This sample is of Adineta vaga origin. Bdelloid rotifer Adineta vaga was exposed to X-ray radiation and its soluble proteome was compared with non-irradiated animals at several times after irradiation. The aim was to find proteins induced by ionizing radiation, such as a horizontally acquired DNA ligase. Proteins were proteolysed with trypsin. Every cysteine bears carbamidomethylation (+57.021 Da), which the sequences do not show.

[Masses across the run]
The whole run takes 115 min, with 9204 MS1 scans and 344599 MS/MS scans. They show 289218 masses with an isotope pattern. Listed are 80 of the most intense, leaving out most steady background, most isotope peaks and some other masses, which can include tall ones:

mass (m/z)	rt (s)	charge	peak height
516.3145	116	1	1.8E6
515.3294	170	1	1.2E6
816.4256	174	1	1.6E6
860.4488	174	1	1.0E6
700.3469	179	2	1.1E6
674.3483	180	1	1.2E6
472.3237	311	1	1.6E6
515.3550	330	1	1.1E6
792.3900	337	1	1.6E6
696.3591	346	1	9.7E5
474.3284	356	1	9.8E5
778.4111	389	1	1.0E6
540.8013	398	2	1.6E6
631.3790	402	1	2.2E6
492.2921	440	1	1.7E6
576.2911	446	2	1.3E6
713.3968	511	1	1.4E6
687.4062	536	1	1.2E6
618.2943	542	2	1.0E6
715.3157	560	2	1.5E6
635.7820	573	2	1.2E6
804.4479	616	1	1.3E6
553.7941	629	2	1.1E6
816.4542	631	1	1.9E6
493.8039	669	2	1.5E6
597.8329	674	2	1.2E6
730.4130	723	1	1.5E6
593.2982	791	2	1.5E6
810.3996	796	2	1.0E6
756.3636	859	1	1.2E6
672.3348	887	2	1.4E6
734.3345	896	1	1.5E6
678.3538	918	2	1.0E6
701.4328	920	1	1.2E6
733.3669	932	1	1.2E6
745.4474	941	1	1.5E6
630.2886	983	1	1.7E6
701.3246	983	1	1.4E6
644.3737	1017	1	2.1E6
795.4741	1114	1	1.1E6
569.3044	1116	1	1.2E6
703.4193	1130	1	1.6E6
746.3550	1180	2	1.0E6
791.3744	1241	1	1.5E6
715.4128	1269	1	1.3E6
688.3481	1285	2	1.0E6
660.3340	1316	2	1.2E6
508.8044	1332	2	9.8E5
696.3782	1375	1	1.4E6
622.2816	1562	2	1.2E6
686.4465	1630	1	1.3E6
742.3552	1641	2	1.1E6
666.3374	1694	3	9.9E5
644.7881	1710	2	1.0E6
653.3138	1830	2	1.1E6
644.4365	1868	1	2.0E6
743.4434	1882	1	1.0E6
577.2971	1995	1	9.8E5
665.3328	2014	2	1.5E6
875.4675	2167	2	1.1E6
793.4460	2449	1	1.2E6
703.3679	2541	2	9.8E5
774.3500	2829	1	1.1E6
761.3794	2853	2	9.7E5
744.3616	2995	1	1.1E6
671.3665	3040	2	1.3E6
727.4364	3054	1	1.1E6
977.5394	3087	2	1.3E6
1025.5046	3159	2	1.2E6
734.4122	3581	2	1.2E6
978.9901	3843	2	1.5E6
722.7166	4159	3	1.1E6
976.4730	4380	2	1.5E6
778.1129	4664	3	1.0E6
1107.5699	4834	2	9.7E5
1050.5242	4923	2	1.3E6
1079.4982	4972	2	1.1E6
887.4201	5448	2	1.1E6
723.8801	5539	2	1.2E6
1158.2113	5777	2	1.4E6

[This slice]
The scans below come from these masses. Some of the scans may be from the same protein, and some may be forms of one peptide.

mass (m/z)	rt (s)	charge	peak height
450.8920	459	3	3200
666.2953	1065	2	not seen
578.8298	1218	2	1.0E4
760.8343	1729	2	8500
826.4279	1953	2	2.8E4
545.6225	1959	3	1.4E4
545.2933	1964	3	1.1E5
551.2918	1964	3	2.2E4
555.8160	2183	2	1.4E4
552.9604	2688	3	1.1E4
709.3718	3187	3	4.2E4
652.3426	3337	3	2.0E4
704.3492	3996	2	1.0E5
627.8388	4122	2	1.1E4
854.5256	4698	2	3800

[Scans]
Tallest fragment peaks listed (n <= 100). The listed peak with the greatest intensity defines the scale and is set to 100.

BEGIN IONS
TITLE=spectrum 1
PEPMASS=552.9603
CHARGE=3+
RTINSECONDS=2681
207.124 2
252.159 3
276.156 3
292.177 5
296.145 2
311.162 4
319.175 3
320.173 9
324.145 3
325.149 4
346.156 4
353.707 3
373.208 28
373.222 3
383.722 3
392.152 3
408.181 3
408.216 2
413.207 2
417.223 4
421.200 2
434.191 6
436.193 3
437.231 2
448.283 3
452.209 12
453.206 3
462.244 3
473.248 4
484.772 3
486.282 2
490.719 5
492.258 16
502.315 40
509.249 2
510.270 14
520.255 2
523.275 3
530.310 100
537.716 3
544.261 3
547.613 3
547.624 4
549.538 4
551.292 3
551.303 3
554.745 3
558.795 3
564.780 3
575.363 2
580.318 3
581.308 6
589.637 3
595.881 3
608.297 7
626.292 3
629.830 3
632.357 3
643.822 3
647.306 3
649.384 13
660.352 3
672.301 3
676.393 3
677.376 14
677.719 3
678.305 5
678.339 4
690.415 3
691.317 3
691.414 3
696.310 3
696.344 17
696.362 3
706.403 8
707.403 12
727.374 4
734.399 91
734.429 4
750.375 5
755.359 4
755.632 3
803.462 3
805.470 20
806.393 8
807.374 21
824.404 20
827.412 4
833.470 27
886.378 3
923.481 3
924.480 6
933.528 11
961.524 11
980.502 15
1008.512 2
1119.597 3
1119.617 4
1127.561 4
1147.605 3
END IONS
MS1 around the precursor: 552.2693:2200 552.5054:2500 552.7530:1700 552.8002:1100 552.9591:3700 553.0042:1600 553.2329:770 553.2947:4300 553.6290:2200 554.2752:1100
Sequences that fit:
#1 RYPIFGVQWHPEK: 99%
Source protein: folate gamma-glutamyl hydrolase (XAT740_LOCUS54987, A0A816EQ79, Adineta ricciae)
Matched peaks: y2 276.156, y3 373.208, y4 510.270, y5 696.344, y6 824.404, y7 923.481, y7++ 462.244, y8 980.502, y9 1127.561, b2 320.173, b3 417.223, b4 530.310, b5 677.376, b6 734.399, b7 833.470, b8 961.524, b9 1147.605, y4-H2O 492.258, y5-H2O 678.339, y6-H2O 806.393, y6-NH3 807.374, b5-NH3 660.352, a2 292.177, a4 502.315, a5 649.384, a6 706.403, a7 805.470, a8 933.528, a9 1119.617, int(WH) 324.145, int(WHP) 421.200

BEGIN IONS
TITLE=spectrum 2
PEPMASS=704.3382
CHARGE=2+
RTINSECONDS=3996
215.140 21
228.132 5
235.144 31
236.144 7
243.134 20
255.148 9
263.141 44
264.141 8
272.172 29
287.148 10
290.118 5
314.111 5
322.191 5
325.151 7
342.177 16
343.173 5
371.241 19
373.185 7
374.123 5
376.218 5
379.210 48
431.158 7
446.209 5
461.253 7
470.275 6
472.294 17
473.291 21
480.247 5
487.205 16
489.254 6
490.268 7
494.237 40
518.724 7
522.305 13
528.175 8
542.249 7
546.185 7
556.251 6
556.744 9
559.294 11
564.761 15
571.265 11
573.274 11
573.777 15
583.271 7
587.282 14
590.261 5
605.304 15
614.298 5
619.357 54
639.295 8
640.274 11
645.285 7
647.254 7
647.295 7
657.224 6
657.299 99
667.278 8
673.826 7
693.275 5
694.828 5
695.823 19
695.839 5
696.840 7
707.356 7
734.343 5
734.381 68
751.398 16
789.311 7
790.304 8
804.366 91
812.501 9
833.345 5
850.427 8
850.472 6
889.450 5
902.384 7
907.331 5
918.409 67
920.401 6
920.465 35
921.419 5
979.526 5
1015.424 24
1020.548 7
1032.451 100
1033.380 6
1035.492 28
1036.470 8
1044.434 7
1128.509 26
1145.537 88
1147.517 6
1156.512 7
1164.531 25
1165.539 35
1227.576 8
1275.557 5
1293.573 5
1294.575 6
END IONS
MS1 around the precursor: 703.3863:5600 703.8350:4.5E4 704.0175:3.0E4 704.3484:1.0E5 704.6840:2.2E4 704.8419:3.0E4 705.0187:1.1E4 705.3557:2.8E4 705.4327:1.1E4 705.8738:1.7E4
Sequences that fit:
#1 YVLNNFYDGFR: 99%
Source protein: a variant or close relative of Phosphatidylinositol-3-phosphatase SAC1 (EDS130_LOCUS456, A0A813MMM5, Adineta ricciae)
Matched peaks: y2 322.191, y3 379.210, y4 494.237, y5 657.299, y6 804.366, y7 918.409, y8 1032.451, y9 1145.537, y9++ 573.274, b2 263.141, b3 376.218, b4 490.268, y5-H2O 639.295, y5-NH3 640.274, y8-NH3 1015.424, y9-NH3 1128.509, y9-NH3++ 564.761, y10-NH3 1227.576, y10-NH3++ 614.298, b5-NH3 587.282, b6-NH3 734.343, a2 235.144, parent-NH3++ 695.823, int(LN) 228.132, int(LNN) 342.177, y9++ 13C 573.777

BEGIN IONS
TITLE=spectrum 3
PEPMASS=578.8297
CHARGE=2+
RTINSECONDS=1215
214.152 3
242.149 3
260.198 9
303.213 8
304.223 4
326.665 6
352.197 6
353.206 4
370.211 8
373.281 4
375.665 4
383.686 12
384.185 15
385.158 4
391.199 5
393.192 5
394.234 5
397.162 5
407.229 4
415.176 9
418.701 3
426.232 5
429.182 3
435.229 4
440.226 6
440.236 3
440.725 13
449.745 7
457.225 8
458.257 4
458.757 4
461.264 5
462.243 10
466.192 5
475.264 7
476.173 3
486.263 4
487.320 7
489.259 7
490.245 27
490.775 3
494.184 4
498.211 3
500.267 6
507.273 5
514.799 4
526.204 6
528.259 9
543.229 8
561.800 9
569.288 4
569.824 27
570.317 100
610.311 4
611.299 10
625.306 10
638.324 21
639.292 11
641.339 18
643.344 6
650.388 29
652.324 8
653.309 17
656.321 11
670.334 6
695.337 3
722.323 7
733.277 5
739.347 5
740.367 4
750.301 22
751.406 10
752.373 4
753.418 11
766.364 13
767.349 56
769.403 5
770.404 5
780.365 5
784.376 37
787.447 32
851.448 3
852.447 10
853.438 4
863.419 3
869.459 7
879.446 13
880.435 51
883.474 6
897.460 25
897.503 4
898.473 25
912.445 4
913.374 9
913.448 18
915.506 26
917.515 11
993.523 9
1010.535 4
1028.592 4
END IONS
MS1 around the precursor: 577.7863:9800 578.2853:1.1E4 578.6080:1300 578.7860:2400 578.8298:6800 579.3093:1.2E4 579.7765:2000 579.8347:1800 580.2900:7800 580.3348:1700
Sequences that fit:
#1 QLQHYNIIK: 99%
Source protein: a variant or close relative of Phosphatidylinositol-3-phosphatase SAC1 (EDS130_LOCUS456, A0A813MMM5, Adineta ricciae)
Matched peaks: y2 260.198, y3 373.281, y4 487.320, y5 650.388, y6 787.447, y7 915.506, y7++ 458.257, y8 1028.592, y8++ 514.799, b2 242.149, b3 370.211, b4 507.273, b5 670.334, b6 784.376, b7 897.460, b8 1010.535, y7-NH3 898.473, y7-NH3++ 449.745, b3-H2O 352.197, b4-H2O 489.259, b4-NH3 490.245, b5-H2O 652.324, b5-NH3 653.309, b5-H2O++ 326.665, b6-H2O 766.364, b6-NH3 767.349, b6-H2O++ 383.686, b7-H2O 879.446, b7-NH3 880.435, b7-H2O++ 440.226, b7-NH3++ 440.725, b8-NH3 993.523, a2 214.152, a7 869.459, parent-H2O++ 569.824, parent-NH3++ 570.317, int(YNI) 391.199, int(HYN) 415.176, int(HYNI) 528.259, int(QHYN) 543.229, y7++ 13C 458.757

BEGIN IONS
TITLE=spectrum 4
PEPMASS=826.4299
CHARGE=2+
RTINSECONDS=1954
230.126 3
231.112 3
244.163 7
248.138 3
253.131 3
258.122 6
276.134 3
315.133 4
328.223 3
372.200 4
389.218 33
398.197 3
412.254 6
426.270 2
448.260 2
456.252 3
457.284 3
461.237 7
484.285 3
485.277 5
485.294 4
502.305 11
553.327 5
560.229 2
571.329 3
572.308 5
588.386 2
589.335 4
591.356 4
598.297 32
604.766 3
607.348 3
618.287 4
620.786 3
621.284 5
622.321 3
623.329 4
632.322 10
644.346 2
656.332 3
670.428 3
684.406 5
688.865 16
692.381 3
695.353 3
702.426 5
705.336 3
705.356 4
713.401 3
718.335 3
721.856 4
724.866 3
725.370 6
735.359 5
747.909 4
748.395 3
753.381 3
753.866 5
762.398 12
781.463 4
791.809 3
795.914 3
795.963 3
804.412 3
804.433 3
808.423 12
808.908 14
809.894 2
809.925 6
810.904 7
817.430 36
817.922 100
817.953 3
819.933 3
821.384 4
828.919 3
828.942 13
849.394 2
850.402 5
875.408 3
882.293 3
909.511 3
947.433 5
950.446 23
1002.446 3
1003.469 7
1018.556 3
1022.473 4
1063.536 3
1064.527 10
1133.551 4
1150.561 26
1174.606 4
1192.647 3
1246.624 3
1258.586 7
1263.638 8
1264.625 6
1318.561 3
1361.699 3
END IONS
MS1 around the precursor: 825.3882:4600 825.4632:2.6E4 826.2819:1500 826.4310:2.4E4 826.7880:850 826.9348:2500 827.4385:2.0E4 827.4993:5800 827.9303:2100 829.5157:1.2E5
Sequences that fit:
#1 QFLISLTNHHGAEGK: 50%
#2 QFLLSLTNHHGAEGK: 50%
The sequence fits with Ile and with Leu.
Source protein: a variant or close relative of Phosphatidylinositol-3-phosphatase SAC1 (EDS130_LOCUS456, A0A813MMM5, Adineta ricciae)
Matched peaks, taking the likeliest candidate: y5 461.237, y6 598.297, y7 735.359, y8 849.394, y9 950.446, y10 1063.536, y11 1150.561, y12 1263.638, y12++ 632.322, y13++ 688.865, y14++ 762.398, b2 276.134, b3 389.218, b4 502.305, b5 589.335, b6 702.426, b13++ 724.866, b14++ 753.381, y7-NH3 718.335, y11-NH3 1133.551, y12-NH3 1246.624, y12-H2O++ 623.329, b2-H2O 258.122, b4-H2O 484.285, b4-NH3 485.277, b5-H2O 571.329, b5-NH3 572.308, b6-H2O 684.406, b10-NH3 1174.606, a2 248.138, parent-H2O++ 817.430, parent-NH3++ 817.922

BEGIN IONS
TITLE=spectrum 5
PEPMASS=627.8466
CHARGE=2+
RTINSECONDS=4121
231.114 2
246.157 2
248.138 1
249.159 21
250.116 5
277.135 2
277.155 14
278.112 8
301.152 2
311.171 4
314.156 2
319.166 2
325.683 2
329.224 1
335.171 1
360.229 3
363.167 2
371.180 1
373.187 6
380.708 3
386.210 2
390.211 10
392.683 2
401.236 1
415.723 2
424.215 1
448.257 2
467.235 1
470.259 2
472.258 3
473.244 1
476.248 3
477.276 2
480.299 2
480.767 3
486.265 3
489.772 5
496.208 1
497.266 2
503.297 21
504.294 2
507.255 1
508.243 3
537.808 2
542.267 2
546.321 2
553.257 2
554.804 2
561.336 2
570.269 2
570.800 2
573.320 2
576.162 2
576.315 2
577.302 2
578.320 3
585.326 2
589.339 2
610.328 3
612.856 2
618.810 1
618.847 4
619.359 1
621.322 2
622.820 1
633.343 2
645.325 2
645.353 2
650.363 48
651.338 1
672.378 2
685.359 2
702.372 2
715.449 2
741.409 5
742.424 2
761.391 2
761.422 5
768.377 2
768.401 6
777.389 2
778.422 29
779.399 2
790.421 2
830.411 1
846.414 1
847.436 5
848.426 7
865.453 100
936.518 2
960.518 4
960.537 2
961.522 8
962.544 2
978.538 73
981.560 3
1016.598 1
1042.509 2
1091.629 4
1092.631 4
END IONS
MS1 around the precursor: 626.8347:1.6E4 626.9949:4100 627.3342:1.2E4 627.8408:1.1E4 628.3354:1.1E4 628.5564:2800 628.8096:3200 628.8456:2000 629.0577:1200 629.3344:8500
Sequences that fit:
#1 YLLSQFLTNR: 99%
Source protein: Phosphatidylinositol-3-phosphatase SAC1 (EDS130_LOCUS456, A0A813MMM5, Adineta ricciae)
Matched peaks: y3 390.211, y4 503.297, y5 650.363, y5++ 325.683, y6 778.422, y7 865.453, y8 978.538, y8++ 489.772, y9 1091.629, y9++ 546.321, b2 277.155, b4 477.276, y3-NH3 373.187, y4-NH3 486.265, y5-NH3 633.343, y6-NH3 761.391, y6-H2O++ 380.708, y7-H2O 847.436, y7-NH3 848.426, y8-H2O 960.518, y8-NH3 961.522, y8-H2O++ 480.767, y9-NH3++ 537.808, a2 249.159, parent-H2O++ 618.847, int(SQF) 363.167, int(LSQF) 476.248, y9 13C 1092.631

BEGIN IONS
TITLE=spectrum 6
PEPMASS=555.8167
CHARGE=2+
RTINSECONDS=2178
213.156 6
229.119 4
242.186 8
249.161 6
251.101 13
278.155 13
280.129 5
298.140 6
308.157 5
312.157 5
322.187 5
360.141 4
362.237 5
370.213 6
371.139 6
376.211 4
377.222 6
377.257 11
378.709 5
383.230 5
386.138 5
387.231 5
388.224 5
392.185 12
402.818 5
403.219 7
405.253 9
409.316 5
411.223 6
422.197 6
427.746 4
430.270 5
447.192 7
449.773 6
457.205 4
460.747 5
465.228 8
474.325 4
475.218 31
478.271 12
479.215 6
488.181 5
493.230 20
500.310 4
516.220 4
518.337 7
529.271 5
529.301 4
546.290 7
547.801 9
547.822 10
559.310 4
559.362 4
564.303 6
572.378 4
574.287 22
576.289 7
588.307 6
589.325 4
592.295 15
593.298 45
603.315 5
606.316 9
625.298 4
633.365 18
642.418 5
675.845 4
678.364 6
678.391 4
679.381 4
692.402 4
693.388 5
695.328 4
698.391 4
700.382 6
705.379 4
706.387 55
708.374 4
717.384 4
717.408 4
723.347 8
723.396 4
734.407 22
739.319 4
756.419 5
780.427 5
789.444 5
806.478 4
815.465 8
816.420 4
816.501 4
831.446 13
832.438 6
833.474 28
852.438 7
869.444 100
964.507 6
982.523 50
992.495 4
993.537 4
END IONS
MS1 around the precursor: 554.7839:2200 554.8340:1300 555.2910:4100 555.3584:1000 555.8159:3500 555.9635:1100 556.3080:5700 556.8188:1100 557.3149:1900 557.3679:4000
Sequences that fit:
#1 KLYVDTIMK: 50%
Source protein: beta-mannosidase (EDS130_LOCUS35066, A0A815JRI0, Adineta ricciae), if the peptide is right
Matched peaks: y2 278.155, y6 706.387, y7 869.444, y8 982.523, b2 242.186, b3 405.253, b7 833.474, b8 964.507, b3-NH3 388.224, b7-H2O 815.465, a3 377.257, int(YVDT) 479.215

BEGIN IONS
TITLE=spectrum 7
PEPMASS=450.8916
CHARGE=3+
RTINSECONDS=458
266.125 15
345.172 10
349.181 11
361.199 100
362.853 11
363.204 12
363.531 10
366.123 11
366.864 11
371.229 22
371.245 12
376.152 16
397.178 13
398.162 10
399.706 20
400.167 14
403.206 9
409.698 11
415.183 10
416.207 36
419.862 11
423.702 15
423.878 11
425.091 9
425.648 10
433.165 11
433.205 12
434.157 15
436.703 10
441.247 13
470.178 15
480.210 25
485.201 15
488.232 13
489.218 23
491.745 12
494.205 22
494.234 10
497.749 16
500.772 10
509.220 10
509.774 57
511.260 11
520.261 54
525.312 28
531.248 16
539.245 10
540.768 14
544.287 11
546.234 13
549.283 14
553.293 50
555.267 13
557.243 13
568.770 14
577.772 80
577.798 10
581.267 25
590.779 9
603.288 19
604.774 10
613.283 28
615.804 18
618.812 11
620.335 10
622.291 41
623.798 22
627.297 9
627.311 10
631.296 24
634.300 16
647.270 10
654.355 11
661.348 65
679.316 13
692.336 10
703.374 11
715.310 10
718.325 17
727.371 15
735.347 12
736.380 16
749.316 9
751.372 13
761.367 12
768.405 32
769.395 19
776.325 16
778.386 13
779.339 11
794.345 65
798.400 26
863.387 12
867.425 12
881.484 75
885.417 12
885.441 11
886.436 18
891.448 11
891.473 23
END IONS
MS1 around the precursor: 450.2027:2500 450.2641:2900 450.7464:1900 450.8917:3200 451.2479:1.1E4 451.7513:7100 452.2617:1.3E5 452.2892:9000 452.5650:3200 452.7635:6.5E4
Sequences that fit:
#1 NMSHLNEHQLK: 99%
Source protein: Phosphatidylinositol-3-phosphatase SAC1 (EDS130_LOCUS456, A0A813MMM5, Adineta ricciae)
Matched peaks: y4 525.312, y5 654.355, y6 768.405, y7 881.484, y7++ 441.247, y8++ 509.774, y9++ 553.293, y10++ 618.812, b4 470.178, b9++ 546.234, y3-NH3 371.229, y6-NH3 751.372, y8-H2O++ 500.772, y9-H2O++ 544.287

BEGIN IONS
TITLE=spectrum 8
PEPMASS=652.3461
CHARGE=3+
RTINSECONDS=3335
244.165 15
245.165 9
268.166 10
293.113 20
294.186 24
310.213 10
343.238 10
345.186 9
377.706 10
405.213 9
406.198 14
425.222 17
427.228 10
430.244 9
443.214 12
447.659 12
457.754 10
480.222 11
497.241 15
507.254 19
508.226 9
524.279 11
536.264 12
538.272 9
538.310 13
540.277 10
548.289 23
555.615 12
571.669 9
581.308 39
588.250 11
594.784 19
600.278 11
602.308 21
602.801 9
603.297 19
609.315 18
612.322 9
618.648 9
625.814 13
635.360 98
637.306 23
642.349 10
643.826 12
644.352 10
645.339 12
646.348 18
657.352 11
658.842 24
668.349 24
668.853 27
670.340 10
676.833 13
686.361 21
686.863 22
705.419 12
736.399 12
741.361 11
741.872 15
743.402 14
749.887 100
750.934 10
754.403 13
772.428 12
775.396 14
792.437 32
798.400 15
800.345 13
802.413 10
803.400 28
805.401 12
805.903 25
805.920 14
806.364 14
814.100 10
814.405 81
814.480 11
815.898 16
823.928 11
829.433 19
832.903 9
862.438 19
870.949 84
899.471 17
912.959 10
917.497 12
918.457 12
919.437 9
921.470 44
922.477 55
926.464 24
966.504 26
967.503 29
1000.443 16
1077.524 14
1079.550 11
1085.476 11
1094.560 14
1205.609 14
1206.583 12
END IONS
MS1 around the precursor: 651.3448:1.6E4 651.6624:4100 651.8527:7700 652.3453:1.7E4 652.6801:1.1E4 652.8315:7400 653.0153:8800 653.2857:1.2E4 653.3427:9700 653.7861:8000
Sequences that fit:
#1 LTLEYLQQHGHPIMFK: 99%
Source protein: Small ribosomal subunit protein mS23 (IZO911_LOCUS18935, A0A814IJG1, Adineta steineri)
Matched peaks: y2 294.186, y3 425.222, y4 538.310, y5 635.360, y6 772.428, y7 829.433, y8 966.504, y9 1094.560, y11++ 668.349, y12++ 749.887, y13++ 814.405, y14++ 870.949, y15++ 921.470, y9-NH3 1077.524, y10-NH3 1205.609, y10-NH3++ 603.297, y12-NH3++ 741.361, y13-H2O++ 805.401, y13-NH3++ 805.903, y14-NH3++ 862.438, y15-NH3++ 912.959, b3-H2O 310.213, b5-H2O 602.308, parent-H2O+++ 646.348, int(YLQ) 405.213, int(LEY) 406.198, y11++ 13C 668.853, y8 13C 967.503

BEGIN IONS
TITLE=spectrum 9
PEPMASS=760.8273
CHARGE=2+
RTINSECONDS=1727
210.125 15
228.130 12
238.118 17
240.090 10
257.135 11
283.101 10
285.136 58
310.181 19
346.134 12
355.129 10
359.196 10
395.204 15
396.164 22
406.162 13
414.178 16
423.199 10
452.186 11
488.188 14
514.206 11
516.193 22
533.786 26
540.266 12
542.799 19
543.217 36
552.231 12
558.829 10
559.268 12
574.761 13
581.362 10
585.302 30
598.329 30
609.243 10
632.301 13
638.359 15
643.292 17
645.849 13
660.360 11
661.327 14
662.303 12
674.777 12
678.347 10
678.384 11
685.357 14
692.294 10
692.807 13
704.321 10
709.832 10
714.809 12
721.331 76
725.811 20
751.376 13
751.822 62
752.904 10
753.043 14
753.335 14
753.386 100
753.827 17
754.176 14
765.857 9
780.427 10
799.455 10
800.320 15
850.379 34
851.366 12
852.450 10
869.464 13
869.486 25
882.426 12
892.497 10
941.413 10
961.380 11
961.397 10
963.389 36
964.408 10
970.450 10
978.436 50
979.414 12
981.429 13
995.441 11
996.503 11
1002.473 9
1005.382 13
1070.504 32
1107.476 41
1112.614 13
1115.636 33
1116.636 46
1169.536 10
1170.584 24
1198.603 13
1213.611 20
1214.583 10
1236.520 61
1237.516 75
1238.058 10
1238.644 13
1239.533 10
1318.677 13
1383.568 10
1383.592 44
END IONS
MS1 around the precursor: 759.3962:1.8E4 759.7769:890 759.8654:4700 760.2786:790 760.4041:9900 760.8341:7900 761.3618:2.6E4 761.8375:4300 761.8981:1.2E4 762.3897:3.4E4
Sequences that fit:
#1 HFEEQEYYYGR: 99%
Source protein: a variant or close relative of Phosphatidylinositol-3-phosphatase SAC1 (EDS130_LOCUS456, A0A813MMM5, Adineta ricciae)
Matched peaks: y3 395.204, y5 721.331, y6 850.379, y7 978.436, y8 1107.476, y9 1236.520, y10 1383.592, y10++ 692.294, b2 285.136, b3 414.178, b4 543.217, b6 800.320, b7 963.389, y7-NH3 961.397, b3-H2O 396.164, parent-H2O++ 751.822, int(FEE) 406.162, int(EEQE) 516.193, y9 13C 1237.516

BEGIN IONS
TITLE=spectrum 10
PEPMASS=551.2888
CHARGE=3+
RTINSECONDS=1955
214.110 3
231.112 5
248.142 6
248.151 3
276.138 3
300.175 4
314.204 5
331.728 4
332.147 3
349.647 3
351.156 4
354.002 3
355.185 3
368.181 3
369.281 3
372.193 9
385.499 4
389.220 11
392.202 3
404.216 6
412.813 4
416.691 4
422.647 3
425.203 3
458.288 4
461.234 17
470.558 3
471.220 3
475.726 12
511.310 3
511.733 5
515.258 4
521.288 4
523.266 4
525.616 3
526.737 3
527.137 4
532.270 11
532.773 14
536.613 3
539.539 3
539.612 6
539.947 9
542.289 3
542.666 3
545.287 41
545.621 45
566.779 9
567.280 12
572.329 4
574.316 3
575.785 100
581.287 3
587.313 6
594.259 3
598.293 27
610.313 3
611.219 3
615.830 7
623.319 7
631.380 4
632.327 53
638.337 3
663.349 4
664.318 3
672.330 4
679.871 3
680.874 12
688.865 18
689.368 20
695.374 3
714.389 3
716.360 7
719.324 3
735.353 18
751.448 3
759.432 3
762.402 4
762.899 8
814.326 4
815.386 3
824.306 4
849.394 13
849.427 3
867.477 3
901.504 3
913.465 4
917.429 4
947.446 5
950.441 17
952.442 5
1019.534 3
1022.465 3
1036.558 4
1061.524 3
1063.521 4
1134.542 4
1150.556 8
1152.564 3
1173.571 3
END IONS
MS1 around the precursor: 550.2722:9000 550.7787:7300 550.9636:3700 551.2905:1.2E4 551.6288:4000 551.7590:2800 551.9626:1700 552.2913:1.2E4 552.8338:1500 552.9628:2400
Sequences that fit:
#1 QFLISLTNHHGAEGK: 50%
#2 QFLLSLTNHHGAEGK: 50%
The sequence fits with Ile and with Leu.
Source protein: a variant or close relative of Phosphatidylinositol-3-phosphatase SAC1 (EDS130_LOCUS456, A0A813MMM5, Adineta ricciae)
Matched peaks, taking the likeliest candidate: y4 404.216, y5 461.234, y6 598.293, y7 735.353, y7++ 368.181, y8 849.394, y8++ 425.203, y9 950.441, y9++ 475.726, y10 1063.521, y10++ 532.270, y11 1150.556, y11++ 575.785, y12++ 632.327, y13++ 688.865, y14++ 762.402, b2 276.138, b3 389.220, y8-NH3++ 416.691, y10-H2O++ 523.266, y11-H2O++ 566.779, y11-NH3++ 567.280, y12-H2O++ 623.319, y13-H2O++ 679.871, b3-NH3 372.193, b9-H2O 1036.558, b10-H2O++ 587.313, b11-H2O++ 615.830, b13-NH3++ 716.360, a2 248.142, parent-H2O+++ 545.287, parent-NH3+++ 545.621, int(HHG) 332.147, y10++ 13C 532.773, y13++ 13C 689.368

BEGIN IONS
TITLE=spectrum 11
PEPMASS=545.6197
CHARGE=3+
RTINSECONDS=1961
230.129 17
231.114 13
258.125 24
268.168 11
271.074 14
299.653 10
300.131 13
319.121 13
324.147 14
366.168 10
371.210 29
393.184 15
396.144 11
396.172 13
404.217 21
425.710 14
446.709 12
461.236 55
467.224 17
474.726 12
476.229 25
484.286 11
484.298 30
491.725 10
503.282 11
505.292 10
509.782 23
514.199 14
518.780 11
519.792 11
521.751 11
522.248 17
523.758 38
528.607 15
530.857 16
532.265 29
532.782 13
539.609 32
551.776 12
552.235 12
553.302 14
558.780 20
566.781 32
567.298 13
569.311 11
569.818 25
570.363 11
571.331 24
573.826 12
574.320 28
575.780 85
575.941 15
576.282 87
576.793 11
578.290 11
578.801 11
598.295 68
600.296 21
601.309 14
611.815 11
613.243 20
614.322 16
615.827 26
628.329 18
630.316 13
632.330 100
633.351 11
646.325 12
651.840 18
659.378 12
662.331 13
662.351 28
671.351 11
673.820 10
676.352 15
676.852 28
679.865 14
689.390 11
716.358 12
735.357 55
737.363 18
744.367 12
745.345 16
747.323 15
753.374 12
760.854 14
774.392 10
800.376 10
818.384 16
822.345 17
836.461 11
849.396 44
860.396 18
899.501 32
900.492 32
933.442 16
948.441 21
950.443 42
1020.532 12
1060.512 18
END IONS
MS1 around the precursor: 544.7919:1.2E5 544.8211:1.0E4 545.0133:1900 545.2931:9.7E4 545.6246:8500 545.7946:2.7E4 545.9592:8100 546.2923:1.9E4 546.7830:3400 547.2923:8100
Sequences that fit:
#1 [Gln->pyro-Glu]-QFLISLTNHHGAEGK: 50%
#2 [Gln->pyro-Glu]-QFLLSLTNHHGAEGK: 50%
The sequence fits with Ile and with Leu.
Source protein: a variant or close relative of Phosphatidylinositol-3-phosphatase SAC1 (EDS130_LOCUS456, A0A813MMM5, Adineta ricciae)
Matched peaks, taking the likeliest candidate: y4 404.217, y5 461.236, y6 598.295, y6++ 299.653, y7 735.357, y8 849.396, y9 950.443, y10++ 532.265, y11++ 575.780, y12++ 632.330, b8 900.492, b12++ 651.840, b13++ 716.358, y9-NH3++ 467.224, y10-NH3++ 523.758, y11-H2O++ 566.781, y13-H2O++ 679.865, b9-NH3 1020.532, b10-H2O++ 578.801, a2 231.114, parent-H2O+++ 539.609, y11++ 13C 576.282

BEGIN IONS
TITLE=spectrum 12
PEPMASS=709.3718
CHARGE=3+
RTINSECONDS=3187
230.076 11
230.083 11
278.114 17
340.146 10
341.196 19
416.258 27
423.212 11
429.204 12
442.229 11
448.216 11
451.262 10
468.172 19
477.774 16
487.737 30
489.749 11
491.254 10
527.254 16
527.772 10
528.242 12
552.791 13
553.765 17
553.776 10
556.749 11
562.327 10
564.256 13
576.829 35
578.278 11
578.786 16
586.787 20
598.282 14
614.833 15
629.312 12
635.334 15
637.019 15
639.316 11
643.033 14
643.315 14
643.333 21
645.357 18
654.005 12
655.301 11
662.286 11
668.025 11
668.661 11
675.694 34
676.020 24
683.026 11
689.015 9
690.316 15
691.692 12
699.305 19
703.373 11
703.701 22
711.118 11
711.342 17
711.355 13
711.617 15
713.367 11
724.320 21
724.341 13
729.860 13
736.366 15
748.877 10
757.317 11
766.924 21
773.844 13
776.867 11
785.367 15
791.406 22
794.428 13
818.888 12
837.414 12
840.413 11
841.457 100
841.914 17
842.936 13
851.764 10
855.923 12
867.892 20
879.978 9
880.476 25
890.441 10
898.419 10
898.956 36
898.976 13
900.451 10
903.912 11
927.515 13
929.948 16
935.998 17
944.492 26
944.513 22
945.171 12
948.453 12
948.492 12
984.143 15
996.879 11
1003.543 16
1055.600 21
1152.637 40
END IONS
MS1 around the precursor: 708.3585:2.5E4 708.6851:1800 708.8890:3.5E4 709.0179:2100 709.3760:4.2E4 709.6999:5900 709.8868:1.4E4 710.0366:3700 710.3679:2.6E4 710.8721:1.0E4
Sequences that fit:
#1 THEDIQIHPTLPNVDGAIR: 99%
Source protein: a variant or close relative of Phosphatidylinositol-3-phosphatase SAC1 (EDS130_LOCUS456, A0A813MMM5, Adineta ricciae)
Matched peaks: y4 416.258, y8 841.457, y9++ 477.774, y10 1055.600, y11 1152.637, y11++ 576.829, y12++ 645.357, y16++ 879.978, y17++ 944.492, b6 724.320, b7 837.414, b8++ 487.737, b10++ 586.787, b11++ 643.333, b13++ 748.877, b15++ 855.923, y17-NH3++ 935.998, b9-H2O++ 527.254, b10-NH3++ 578.278, parent-H2O+++ 703.373, parent-NH3+++ 703.701

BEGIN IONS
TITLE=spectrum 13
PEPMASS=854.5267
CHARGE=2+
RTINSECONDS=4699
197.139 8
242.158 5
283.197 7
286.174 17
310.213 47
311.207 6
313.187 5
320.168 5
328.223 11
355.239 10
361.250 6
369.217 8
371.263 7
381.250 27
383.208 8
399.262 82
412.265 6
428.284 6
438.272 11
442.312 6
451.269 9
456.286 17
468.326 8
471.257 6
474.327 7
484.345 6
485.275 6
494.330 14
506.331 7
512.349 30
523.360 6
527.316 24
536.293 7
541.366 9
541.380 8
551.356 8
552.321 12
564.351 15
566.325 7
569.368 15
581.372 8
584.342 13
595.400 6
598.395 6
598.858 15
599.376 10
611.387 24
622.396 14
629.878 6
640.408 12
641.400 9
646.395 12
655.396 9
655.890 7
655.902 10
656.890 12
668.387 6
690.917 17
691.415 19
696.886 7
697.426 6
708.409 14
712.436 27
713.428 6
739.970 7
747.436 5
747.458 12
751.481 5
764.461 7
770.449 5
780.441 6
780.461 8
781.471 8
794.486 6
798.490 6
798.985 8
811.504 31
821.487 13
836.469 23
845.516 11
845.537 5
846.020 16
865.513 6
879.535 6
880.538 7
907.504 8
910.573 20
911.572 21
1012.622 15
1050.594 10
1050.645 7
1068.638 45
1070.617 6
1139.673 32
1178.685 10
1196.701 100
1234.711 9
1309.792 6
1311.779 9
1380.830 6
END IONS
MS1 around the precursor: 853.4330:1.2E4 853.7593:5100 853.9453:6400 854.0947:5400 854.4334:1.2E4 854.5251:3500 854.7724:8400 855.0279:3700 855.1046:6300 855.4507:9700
Sequences that fit: unknown

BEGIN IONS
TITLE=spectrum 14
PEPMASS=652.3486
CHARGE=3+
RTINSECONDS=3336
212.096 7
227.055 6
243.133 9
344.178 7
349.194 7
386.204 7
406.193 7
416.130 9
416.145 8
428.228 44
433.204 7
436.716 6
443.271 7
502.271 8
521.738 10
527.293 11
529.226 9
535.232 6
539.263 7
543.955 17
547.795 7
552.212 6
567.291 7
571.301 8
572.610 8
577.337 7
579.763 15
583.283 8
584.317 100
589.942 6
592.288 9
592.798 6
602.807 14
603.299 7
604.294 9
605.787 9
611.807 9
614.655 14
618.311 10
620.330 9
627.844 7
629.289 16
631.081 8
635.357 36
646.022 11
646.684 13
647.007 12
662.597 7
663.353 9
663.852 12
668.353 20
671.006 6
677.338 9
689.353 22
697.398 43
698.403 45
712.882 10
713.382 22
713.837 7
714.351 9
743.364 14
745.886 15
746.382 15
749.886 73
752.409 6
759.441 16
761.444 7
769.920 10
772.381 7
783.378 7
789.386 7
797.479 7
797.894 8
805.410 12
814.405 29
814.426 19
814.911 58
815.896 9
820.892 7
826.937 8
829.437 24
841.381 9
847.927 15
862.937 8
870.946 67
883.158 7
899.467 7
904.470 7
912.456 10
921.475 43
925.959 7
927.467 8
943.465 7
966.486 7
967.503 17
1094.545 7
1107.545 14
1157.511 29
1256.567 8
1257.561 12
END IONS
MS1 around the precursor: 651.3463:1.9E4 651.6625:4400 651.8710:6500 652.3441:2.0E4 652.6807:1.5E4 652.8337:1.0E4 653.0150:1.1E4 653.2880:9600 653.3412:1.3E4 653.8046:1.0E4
The same precursor as scan 8 and at about the same time. Recurring here: scan 8's y7, y8, y9, y11++, y12++, y13++, y14++ and y15++.
Sequences that fit:
#1 LTLEYLQQHGHPIMFK: 99%
Source protein: Small ribosomal subunit protein mS23 (IZO911_LOCUS18935, A0A814IJG1, Adineta steineri)
Matched peaks: y5 635.357, y7 829.437, y8 966.486, y9 1094.545, y10++ 611.807, y11++ 668.353, y12++ 749.886, y13++ 814.405, y14++ 870.946, y15++ 921.475, b5 620.330, y9-NH3++ 539.263, y10-NH3++ 603.299, y13-H2O++ 805.410, y15-H2O++ 912.456, int(LEY) 406.193

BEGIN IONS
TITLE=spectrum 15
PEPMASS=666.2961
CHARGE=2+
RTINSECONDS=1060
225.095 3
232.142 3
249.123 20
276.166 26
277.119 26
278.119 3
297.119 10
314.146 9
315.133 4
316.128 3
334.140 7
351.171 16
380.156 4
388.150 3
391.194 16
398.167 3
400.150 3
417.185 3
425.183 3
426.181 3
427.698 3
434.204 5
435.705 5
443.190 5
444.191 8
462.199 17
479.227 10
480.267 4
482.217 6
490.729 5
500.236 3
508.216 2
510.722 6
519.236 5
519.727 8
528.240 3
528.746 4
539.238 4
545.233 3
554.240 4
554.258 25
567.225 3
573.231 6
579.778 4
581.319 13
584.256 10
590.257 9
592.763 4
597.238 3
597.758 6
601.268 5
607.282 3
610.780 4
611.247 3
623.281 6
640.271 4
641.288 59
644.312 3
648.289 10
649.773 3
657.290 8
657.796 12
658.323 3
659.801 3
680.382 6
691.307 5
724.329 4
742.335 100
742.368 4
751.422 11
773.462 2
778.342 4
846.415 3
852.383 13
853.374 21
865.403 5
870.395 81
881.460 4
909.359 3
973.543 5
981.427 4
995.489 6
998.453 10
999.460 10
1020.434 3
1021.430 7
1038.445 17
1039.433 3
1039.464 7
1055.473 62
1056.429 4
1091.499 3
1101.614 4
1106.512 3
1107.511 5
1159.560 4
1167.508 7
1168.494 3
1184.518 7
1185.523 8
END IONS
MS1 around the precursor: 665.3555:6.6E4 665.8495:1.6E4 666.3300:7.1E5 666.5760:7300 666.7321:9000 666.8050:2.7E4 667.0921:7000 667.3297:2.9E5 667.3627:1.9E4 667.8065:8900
Sequences that fit: no peptide assigned
Seems to contain ions of: TAYDEAVTPAHR (2+), giving y4 480.267, y5 581.319, y6 680.382, y7 751.422, y9 995.489

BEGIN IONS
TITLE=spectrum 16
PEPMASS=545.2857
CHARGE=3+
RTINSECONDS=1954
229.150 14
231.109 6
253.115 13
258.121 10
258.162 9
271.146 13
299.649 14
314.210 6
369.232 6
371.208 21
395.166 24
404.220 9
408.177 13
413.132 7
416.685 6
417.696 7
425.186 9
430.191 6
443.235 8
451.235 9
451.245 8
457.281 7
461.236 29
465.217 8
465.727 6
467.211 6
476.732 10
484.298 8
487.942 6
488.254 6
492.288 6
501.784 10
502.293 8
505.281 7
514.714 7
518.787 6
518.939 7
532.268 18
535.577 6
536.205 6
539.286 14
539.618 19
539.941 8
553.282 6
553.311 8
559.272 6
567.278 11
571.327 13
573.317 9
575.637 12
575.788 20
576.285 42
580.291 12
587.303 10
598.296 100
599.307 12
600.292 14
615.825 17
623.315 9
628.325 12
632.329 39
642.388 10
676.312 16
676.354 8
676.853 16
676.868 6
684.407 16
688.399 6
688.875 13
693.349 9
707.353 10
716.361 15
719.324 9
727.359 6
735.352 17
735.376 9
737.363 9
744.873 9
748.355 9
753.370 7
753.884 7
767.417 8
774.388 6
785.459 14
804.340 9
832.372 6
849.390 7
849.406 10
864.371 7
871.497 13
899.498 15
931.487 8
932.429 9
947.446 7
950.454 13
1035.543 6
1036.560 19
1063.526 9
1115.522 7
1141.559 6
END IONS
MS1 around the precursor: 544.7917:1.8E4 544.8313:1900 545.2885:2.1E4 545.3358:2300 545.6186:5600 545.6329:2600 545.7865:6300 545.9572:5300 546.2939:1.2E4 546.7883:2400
Sequences that fit: none found

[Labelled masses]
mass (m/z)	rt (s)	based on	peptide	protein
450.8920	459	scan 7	NMSHLNEHQLK	Phosphatidylinositol-3-phosphatase SAC1 (A0A813MMM5)
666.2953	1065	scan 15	unknown	-
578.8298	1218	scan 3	QLQHYNIIK	a variant or close relative of Phosphatidylinositol-3-phosphatase SAC1 (A0A813MMM5)
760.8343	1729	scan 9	HFEEQEYYYGR	a variant or close relative of Phosphatidylinositol-3-phosphatase SAC1 (A0A813MMM5)
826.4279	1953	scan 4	QFLISLTNHHGAEGK (I or L uncertain)	a variant or close relative of Phosphatidylinositol-3-phosphatase SAC1 (A0A813MMM5)
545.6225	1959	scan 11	[Gln->pyro-Glu]-QFLISLTNHHGAEGK (I or L uncertain)	a variant or close relative of Phosphatidylinositol-3-phosphatase SAC1 (A0A813MMM5)
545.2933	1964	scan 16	unknown	-
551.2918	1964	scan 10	QFLISLTNHHGAEGK (I or L uncertain)	a variant or close relative of Phosphatidylinositol-3-phosphatase SAC1 (A0A813MMM5)
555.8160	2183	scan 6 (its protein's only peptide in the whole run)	KLYVDTIMK (uncertain)	beta-mannosidase (A0A815JRI0), if the peptide is right (rests on one peptide)
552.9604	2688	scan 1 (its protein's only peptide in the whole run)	RYPIFGVQWHPEK	folate gamma-glutamyl hydrolase (A0A816EQ79) (rests on one peptide)
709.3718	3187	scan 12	THEDIQIHPTLPNVDGAIR	a variant or close relative of Phosphatidylinositol-3-phosphatase SAC1 (A0A813MMM5)
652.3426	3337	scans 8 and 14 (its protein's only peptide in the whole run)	LTLEYLQQHGHPIMFK	Small ribosomal subunit protein mS23 (A0A814IJG1) (rests on one peptide)
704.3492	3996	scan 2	YVLNNFYDGFR	a variant or close relative of Phosphatidylinositol-3-phosphatase SAC1 (A0A813MMM5)
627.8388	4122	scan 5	YLLSQFLTNR	Phosphatidylinositol-3-phosphatase SAC1 (A0A813MMM5)
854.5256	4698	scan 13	unknown	-

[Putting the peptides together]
- Scans 2, 3, 4, 5, 7, 9, 10, 11 and 12: 7 peptides of Phosphatidylinositol-3-phosphatase SAC1 (EDS130_LOCUS456, A0A813MMM5, Adineta ricciae) or of its close relatives.